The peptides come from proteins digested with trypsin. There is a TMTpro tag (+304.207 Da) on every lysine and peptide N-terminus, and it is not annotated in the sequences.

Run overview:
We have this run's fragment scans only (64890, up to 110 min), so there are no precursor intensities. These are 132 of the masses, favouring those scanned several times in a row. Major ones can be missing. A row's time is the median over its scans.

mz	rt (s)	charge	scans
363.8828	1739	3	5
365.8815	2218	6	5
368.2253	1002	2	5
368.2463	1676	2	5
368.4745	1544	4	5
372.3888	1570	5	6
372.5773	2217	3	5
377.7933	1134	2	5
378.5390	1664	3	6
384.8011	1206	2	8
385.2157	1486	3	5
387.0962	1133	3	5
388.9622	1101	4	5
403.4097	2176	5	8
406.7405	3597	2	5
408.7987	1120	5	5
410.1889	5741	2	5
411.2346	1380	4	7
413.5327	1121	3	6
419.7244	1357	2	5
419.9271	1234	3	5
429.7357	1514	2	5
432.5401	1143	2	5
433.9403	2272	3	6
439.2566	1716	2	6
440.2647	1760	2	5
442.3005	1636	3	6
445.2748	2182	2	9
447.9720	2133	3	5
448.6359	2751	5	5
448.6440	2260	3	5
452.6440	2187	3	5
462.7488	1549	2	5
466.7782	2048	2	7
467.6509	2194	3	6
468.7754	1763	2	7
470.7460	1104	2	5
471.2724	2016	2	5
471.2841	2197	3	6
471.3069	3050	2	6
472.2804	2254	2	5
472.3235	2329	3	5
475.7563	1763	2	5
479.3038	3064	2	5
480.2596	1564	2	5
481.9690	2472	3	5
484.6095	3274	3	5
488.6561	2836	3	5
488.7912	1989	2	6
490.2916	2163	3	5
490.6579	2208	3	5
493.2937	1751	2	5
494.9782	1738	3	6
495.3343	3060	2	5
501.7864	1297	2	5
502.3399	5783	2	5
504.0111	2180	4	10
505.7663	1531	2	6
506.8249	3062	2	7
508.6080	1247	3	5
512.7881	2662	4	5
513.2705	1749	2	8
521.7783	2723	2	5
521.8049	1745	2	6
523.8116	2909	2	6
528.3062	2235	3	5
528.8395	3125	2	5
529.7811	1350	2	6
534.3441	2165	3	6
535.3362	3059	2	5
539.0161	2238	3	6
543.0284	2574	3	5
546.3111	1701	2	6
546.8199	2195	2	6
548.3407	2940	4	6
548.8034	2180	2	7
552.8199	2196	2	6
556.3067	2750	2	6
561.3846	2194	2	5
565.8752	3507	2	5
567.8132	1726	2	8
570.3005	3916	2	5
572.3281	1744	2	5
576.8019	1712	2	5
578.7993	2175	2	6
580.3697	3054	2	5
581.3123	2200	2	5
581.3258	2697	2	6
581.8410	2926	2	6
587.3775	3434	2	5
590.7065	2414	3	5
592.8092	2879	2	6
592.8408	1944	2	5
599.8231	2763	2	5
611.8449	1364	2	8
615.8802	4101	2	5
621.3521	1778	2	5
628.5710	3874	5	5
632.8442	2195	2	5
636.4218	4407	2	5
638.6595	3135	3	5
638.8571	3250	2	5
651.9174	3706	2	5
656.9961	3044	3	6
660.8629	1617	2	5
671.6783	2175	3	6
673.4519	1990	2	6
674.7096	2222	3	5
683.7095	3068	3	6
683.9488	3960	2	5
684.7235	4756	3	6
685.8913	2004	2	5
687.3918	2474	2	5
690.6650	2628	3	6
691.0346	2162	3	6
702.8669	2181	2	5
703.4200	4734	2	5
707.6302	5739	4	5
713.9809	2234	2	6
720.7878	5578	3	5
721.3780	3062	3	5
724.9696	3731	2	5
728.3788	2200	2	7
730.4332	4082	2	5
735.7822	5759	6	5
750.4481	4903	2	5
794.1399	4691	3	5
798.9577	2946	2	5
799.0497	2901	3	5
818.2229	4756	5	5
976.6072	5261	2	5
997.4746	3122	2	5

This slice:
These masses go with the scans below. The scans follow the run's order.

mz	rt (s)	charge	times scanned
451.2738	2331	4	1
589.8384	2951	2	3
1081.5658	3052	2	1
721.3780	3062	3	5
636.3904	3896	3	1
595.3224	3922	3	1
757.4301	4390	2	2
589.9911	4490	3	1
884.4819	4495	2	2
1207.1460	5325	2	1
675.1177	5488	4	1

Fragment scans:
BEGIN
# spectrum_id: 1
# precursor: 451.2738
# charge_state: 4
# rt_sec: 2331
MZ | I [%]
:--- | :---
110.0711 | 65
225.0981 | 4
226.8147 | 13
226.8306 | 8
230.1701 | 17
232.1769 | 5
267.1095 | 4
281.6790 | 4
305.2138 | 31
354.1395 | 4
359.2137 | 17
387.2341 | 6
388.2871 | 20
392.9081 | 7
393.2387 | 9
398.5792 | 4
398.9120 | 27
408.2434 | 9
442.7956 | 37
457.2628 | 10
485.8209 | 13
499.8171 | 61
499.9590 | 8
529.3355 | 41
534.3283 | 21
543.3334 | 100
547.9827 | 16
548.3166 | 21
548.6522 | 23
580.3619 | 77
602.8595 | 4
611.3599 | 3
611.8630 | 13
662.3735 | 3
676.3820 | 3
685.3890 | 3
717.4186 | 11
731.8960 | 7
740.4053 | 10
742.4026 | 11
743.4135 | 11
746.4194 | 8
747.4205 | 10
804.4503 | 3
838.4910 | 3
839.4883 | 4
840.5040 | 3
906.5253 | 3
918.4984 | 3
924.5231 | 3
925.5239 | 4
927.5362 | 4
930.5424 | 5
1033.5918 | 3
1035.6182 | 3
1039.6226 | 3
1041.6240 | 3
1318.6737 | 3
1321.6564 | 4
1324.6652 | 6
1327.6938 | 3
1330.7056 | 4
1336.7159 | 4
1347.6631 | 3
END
Ions assigned:
m/z 580.3619: y2
m/z 717.4186: y3
m/z 359.2137: y3^2+
m/z 804.4503: y4
m/z 918.4984: y5
m/z 442.7956: b2^2+
m/z 499.8171: b3^2+
m/z 543.3334: b4^2+
m/z 611.8630: b5^2+
m/z 408.2434: b5^3+
m/z 676.3820: b6^2+
m/z 281.6790: y2-H2O^2+
m/z 534.3283: b4-H2O^2+
m/z 602.8595: b5-H2O^2+
m/z 225.0981: int(SH)
m/z 267.1095: int(HE)
m/z 354.1395: int(SHE)
m/z 110.0711: imm(H)
m/z 305.2138: cleaved tag
Proposed sequence: FKNSHEK
Reliability: very strong, 99%

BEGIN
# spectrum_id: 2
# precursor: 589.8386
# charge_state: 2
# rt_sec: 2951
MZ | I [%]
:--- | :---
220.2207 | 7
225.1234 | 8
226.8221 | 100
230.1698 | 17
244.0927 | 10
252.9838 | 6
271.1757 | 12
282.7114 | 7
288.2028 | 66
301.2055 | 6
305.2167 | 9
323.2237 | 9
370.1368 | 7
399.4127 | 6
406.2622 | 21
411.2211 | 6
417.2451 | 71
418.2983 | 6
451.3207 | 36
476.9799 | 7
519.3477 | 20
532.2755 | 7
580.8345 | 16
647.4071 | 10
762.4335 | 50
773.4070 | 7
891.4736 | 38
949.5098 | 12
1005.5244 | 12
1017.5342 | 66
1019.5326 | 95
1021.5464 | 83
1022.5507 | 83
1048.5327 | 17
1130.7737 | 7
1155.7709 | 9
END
Ions assigned:
m/z 288.2028: y2
m/z 417.2451: y3
m/z 532.2755: y4
m/z 773.4070: y6
m/z 406.2622: b1
m/z 519.3477: b2
m/z 647.4071: b3
m/z 762.4335: b4
m/z 891.4736: b5
m/z 271.1757: y2-NH3
m/z 580.8345: precursor-H2O^2+
m/z 305.2167: cleaved tag
Proposed sequence: TIQDELR
Reliability: very strong, 98%

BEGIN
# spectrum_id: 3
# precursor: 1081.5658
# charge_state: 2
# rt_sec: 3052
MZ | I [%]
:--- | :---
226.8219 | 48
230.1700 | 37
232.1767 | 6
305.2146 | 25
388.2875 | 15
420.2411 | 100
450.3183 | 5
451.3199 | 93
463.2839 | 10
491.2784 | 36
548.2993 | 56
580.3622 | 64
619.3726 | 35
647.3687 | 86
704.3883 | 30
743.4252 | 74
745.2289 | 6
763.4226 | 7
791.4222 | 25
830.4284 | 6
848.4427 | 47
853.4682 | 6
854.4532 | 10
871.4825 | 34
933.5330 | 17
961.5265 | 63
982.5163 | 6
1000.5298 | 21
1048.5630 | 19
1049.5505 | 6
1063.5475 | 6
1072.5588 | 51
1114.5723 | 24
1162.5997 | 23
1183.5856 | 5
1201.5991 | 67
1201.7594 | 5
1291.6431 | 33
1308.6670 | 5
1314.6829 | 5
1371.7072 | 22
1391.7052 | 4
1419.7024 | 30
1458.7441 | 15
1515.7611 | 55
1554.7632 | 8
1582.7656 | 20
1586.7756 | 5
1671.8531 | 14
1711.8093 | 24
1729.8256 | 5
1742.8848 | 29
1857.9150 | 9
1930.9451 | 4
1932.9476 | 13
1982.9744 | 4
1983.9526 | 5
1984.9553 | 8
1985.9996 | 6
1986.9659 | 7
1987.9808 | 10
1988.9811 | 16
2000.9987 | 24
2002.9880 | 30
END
Ions assigned:
m/z 451.3199: y1
m/z 580.3622: y2
m/z 743.4252: y3
m/z 871.4825: y4
m/z 1000.5298: y5
m/z 1114.5723: y6
m/z 1201.5991: y7
m/z 1314.6829: y8
m/z 1371.7072: y9
m/z 1458.7441: y10
m/z 1515.7611: y11
m/z 1671.8531: y13
m/z 1742.8848: y14
m/z 420.2411: b1
m/z 491.2784: b2
m/z 548.2993: b3
m/z 647.3687: b4
m/z 704.3883: b5
m/z 791.4222: b6
m/z 848.4427: b7
m/z 961.5265: b8
m/z 1048.5630: b9
m/z 1162.5997: b10
m/z 1291.6431: b11
m/z 1419.7024: b12
m/z 1582.7656: b13
m/z 1711.8093: b14
m/z 853.4682: y4-H2O
m/z 854.4532: y4-NH3
m/z 982.5163: y5-H2O
m/z 1183.5856: y7-H2O
m/z 830.4284: b7-H2O
m/z 463.2839: a2
m/z 619.3726: a4
m/z 763.4226: a6
m/z 933.5330: a8
m/z 1391.7052: a12
m/z 1554.7632: a13
m/z 1072.5588: precursor-H2O^2+
m/z 305.2146: cleaved tag
Proposed sequence: DAGVGSGISNEQYEK
Reliability: very strong, 99%

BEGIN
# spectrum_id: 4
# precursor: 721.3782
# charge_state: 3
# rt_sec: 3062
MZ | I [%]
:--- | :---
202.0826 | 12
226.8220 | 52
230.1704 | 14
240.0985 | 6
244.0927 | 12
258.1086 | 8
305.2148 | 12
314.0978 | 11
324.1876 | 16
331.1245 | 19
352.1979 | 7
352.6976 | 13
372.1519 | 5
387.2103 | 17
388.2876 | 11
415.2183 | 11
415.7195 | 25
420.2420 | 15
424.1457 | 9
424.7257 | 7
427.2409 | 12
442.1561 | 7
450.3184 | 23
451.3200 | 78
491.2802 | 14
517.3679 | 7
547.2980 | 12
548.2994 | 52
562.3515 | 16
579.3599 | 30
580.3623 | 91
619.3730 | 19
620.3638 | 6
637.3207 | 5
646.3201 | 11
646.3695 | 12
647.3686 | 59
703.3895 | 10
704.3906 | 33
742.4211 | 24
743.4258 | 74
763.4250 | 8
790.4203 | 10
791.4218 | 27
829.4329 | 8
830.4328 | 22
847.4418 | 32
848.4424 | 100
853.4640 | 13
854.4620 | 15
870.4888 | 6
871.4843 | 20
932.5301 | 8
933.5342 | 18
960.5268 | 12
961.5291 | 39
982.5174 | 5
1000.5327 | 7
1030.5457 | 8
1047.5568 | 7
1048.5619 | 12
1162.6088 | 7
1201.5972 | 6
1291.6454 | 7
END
The same neutral mass as scan 3, at another charge and at about the same time. Shared peaks include that scan's b10, b11, y1, y2, y3, y4, y5 and y7.
Ions assigned:
m/z 451.3200: y1
m/z 580.3623: y2
m/z 743.4258: y3
m/z 871.4843: y4
m/z 1000.5327: y5
m/z 1201.5972: y7
m/z 420.2420: b1
m/z 491.2802: b2
m/z 548.2994: b3
m/z 647.3686: b4
m/z 704.3906: b5
m/z 791.4218: b6
m/z 848.4424: b7
m/z 961.5291: b8
m/z 1048.5619: b9
m/z 1162.6088: b10
m/z 1291.6454: b11
m/z 562.3515: y2-H2O
m/z 854.4620: y4-NH3
m/z 427.2409: y4-H2O^2+
m/z 982.5174: y5-H2O
m/z 830.4328: b7-H2O
m/z 1030.5457: b9-H2O
m/z 619.3730: a4
m/z 763.4250: a6
m/z 933.5342: a8
m/z 202.0826: int(SN)
m/z 240.0985: int(EQ-H2O)
m/z 244.0927: int(NE)
m/z 258.1086: int(EQ)
m/z 331.1245: int(SNE)
m/z 372.1519: int(NEQ)
m/z 305.2148: cleaved tag
Proposed sequence: DAGVGSGISNEQYEK
Reliability: very strong, 99%

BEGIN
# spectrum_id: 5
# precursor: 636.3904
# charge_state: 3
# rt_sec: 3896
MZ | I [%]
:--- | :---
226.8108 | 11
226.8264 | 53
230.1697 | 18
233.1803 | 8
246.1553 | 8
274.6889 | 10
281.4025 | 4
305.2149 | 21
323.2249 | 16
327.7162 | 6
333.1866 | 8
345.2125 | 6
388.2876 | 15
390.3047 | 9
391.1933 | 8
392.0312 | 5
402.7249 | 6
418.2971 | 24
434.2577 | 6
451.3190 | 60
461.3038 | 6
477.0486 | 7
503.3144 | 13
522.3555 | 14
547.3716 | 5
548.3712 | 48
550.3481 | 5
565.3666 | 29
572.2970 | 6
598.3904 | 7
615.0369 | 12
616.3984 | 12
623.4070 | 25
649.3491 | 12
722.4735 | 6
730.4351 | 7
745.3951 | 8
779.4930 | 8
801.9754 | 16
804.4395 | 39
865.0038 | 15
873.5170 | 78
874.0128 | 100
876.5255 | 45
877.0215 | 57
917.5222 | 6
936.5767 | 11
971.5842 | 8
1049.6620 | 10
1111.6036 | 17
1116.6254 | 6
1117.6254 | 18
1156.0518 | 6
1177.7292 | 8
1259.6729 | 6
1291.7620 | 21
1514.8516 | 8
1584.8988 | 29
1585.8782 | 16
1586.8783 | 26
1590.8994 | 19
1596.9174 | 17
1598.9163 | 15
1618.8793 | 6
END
Ions assigned:
m/z 391.1933: y3
m/z 936.5767: y5
m/z 1049.6620: y6
m/z 1177.7292: y7
m/z 1291.7620: y8
m/z 503.3144: b2
m/z 616.3984: b3
m/z 730.4351: b4
m/z 971.5842: b6
m/z 598.3904: b3-H2O
m/z 305.2149: cleaved tag
Proposed sequence: PTINQLIKSER
Reliability: strong, 90%

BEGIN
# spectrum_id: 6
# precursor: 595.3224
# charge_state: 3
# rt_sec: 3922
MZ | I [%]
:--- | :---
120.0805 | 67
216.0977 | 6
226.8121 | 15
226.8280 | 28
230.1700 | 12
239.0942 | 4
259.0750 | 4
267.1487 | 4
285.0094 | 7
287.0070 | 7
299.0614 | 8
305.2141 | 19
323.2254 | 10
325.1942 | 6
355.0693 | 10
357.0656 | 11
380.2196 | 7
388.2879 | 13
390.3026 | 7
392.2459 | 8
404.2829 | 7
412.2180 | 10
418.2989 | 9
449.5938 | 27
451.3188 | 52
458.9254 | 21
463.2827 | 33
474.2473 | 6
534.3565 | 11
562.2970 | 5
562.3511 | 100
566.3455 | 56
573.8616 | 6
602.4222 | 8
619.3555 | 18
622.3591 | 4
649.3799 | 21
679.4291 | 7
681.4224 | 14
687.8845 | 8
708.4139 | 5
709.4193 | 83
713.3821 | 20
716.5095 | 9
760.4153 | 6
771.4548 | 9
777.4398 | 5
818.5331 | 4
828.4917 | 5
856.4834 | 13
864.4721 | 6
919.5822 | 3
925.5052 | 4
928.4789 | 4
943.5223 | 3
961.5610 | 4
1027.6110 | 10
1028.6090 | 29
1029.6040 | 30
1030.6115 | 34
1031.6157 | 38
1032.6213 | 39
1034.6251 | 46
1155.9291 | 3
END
Ions assigned:
m/z 451.3188: y1
m/z 566.3455: y2
m/z 713.3821: y3
m/z 928.4789: y5
m/z 392.2459: b1
m/z 463.2827: b2
m/z 562.3511: b3
m/z 709.4193: b4
m/z 856.4834: b5
m/z 943.5223: b6
m/z 649.3799: y3-CH4SO
m/z 777.4398: y4-CH4SO
m/z 412.2180: y4-H2O^2+
m/z 864.4721: y5-CH4SO
m/z 925.5052: b6-H2O
m/z 534.3565: a3
m/z 681.4224: a4
m/z 828.4917: a5
m/z 216.0977: int(SQ)
m/z 120.0805: imm(F)
m/z 305.2141: cleaved tag
Proposed sequence: SAVFFSQM(ox)DK
Reliability: very strong, 99%

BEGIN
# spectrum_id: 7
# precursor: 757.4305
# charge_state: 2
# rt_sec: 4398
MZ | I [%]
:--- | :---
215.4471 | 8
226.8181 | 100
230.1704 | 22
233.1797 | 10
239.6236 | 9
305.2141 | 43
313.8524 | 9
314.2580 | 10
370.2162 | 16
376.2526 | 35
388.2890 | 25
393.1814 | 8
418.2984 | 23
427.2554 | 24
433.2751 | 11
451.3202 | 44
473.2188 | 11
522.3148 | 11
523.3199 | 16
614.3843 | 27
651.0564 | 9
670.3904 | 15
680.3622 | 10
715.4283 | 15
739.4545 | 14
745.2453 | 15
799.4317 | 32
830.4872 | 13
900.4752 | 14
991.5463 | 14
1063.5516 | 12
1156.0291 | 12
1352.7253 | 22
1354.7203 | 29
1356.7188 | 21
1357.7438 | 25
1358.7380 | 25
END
Ions assigned:
m/z 451.3202: y1
m/z 614.3843: y2
m/z 715.4283: y3
m/z 991.5463: y5
m/z 376.2526: b1
m/z 523.3199: b2
m/z 670.3904: b3
m/z 799.4317: b4
m/z 900.4752: b5
m/z 1063.5516: b6
m/z 305.2141: cleaved tag
Proposed sequence: AFFETYK
Reliability: very strong, 99%

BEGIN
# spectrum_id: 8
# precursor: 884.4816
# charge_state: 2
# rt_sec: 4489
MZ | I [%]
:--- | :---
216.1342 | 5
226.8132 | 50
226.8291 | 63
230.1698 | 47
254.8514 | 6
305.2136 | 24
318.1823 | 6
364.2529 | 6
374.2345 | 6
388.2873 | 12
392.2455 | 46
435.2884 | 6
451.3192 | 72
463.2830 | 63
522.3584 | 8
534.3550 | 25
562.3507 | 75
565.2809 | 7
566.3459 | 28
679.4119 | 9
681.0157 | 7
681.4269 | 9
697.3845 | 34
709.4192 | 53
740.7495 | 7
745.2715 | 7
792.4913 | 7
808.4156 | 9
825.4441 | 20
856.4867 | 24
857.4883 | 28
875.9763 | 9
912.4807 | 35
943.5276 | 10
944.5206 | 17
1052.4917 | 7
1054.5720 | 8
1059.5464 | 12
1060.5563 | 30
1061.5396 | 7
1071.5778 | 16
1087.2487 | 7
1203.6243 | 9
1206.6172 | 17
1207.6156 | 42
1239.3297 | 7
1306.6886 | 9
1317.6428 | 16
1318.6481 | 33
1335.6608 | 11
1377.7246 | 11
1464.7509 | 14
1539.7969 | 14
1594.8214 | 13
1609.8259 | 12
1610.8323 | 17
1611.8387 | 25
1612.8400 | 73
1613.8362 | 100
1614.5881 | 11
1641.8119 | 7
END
Compared with scan 6, this peptide measures about 16.00 Da lighter. Shared peaks include that scan's b1, b2, b3, b4, b5, b6, y1 and y2. Moved by the same mass: that scan's y3 to 697.3845, y5 to 912.4807.
Ions assigned:
m/z 451.3192: y1
m/z 566.3459: y2
m/z 697.3845: y3
m/z 825.4441: y4
m/z 912.4807: y5
m/z 1059.5464: y6
m/z 1206.6172: y7
m/z 392.2455: b1
m/z 463.2830: b2
m/z 562.3507: b3
m/z 709.4192: b4
m/z 856.4867: b5
m/z 943.5276: b6
m/z 1071.5778: b7
m/z 1317.6428: b9
m/z 808.4156: y4-NH3
m/z 364.2529: a1
m/z 435.2884: a2
m/z 534.3550: a3
m/z 681.4269: a4
m/z 875.9763: precursor-NH3^2+
m/z 318.1823: int(AVF)
m/z 305.2136: cleaved tag
Proposed sequence: SAVFFSQMDK
Reliability: very strong, 99%

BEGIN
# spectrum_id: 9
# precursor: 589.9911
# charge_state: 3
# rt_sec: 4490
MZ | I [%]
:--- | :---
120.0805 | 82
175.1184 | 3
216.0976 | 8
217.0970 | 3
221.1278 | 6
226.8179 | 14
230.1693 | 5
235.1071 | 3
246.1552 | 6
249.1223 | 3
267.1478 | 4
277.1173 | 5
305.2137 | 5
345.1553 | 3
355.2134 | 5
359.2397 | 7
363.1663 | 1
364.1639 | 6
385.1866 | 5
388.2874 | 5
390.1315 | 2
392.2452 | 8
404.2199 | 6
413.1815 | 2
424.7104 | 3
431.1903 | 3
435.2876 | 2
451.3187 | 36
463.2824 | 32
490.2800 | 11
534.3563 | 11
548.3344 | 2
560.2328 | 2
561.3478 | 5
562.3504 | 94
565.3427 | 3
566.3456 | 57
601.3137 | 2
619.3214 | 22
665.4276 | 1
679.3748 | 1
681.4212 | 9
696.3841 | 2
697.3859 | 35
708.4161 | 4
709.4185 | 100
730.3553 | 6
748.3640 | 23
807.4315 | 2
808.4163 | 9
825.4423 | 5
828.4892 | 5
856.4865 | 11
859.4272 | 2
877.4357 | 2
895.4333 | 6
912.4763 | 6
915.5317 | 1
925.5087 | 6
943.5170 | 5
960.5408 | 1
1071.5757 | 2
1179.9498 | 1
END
The same neutral mass as scan 8, in a different charge state and at about the same time. The peaks in common include that scan's b5, b6, b7, y1, y2, y3, y4 and y5.
Ions assigned:
m/z 451.3187: y1
m/z 566.3456: y2
m/z 697.3859: y3
m/z 825.4423: y4
m/z 912.4763: y5
m/z 392.2452: b1
m/z 463.2824: b2
m/z 562.3504: b3
m/z 709.4185: b4
m/z 856.4865: b5
m/z 943.5170: b6
m/z 1071.5757: b7
m/z 548.3344: y2-H2O
m/z 679.3748: y3-H2O
m/z 807.4315: y4-H2O
m/z 808.4163: y4-NH3
m/z 404.2199: y4-H2O^2+
m/z 925.5087: b6-H2O
m/z 435.2876: a2
m/z 534.3563: a3
m/z 681.4212: a4
m/z 828.4892: a5
m/z 216.0976: int(SQ)
m/z 217.0970: int(FS-H2O)
m/z 235.1071: int(FS)
m/z 345.1553: int(FSQ-H2O)
m/z 363.1663: int(FSQ)
m/z 120.0805: imm(F)
m/z 305.2137: cleaved tag
Proposed sequence: SAVFFSQMDK
Reliability: very strong, 99%

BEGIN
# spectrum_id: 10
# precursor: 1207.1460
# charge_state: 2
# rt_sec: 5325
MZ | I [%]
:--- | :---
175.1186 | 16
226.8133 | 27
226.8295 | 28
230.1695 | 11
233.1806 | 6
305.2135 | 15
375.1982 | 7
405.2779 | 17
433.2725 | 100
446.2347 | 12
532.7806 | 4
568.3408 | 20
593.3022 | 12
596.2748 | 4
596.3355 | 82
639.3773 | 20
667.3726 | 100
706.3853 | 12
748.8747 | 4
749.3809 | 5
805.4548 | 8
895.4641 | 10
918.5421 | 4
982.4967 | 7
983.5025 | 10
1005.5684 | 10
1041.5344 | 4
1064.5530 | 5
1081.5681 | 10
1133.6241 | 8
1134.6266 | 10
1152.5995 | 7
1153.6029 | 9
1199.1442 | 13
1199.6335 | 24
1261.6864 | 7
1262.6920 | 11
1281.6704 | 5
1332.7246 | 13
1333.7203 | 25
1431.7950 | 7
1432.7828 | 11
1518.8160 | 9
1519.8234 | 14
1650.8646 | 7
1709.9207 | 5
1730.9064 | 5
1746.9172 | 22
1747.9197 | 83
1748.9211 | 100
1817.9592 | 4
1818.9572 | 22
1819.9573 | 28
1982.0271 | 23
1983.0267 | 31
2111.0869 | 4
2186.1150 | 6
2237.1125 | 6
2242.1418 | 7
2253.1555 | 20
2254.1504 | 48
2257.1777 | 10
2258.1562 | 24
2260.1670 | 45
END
Ions assigned:
m/z 175.1186: y1
m/z 375.1982: y3
m/z 446.2347: y4
m/z 593.3022: y5
m/z 706.3853: y6
m/z 805.4548: y7
m/z 918.5421: y8
m/z 1005.5684: y9
m/z 1133.6241: y10
m/z 1261.6864: y11
m/z 1332.7246: y12
m/z 1431.7950: y13
m/z 1518.8160: y14
m/z 1746.9172: y16
m/z 1817.9592: y17
m/z 433.2725: b1
m/z 596.3355: b2
m/z 667.3726: b3
m/z 895.4641: b5
m/z 982.4967: b6
m/z 1081.5681: b7
m/z 1152.5995: b8
m/z 405.2779: a1
m/z 568.3408: a2
m/z 639.3773: a3
m/z 305.2135: cleaved tag
m/z 1134.6266: y10 isotope
m/z 1153.6029: b8 isotope
m/z 1519.8234: y14 isotope
Proposed sequence: QYAPMSVAQQSLVLFAAER
Reliability: very strong, 99%

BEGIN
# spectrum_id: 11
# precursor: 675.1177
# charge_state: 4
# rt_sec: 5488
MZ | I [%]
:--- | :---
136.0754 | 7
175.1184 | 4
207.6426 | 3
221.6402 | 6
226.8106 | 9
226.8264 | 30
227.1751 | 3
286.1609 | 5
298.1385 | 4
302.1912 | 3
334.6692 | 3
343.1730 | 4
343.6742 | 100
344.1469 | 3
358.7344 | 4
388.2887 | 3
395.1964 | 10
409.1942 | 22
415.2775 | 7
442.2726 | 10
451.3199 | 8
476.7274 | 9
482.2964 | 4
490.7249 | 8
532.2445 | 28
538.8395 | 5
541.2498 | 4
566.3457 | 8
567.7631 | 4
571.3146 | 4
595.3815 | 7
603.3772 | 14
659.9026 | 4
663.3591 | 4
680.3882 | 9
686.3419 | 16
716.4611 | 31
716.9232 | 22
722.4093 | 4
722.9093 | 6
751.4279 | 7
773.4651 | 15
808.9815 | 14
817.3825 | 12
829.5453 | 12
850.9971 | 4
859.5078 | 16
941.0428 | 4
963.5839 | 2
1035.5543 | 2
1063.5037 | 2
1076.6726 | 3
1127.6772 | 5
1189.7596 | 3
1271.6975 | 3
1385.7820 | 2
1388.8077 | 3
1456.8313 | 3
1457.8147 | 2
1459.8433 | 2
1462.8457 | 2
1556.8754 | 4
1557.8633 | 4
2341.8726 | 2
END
Ions assigned:
m/z 175.1184: y1
m/z 963.5839: y5
m/z 482.2964: y5^2+
m/z 1076.6726: y6
m/z 538.8395: y6^2+
m/z 1189.7596: y7
m/z 595.3815: y7^2+
m/z 659.9026: y8^2+
m/z 716.9232: y9^2+
m/z 773.4651: y10^2+
m/z 808.9815: y11^2+
m/z 859.5078: y12^2+
m/z 941.0428: y13^2+
m/z 442.2726: b1
m/z 221.6402: b1^2+
m/z 571.3146: b2
m/z 286.1609: b2^2+
m/z 686.3419: b3
m/z 343.6742: b3^2+
m/z 817.3825: b4
m/z 409.1942: b4^2+
m/z 490.7249: b5^2+
m/z 541.2498: b6^2+
m/z 850.9971: y12-NH3^2+
m/z 334.6692: b3-H2O^2+
m/z 532.2445: b6-H2O^2+
m/z 567.7631: b7-H2O^2+
m/z 227.1751: int(LI)
m/z 136.0754: imm(Y)
Proposed sequence: HEDMYTAINELINKLER
Reliability: very strong, 99%

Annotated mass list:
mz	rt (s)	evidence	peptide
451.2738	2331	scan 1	FKNSHEK
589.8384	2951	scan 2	TIQDELR
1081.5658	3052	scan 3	DAGVGSGISNEQYEK
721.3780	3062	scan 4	DAGVGSGISNEQYEK
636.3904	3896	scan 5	PTINQLIKSER
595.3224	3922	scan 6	SAVFFSQM(ox)DK
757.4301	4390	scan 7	AFFETYK
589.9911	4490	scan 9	SAVFFSQMDK
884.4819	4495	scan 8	SAVFFSQMDK
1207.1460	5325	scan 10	QYAPMSVAQQSLVLFAAER
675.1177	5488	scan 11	HEDMYTAINELINKLER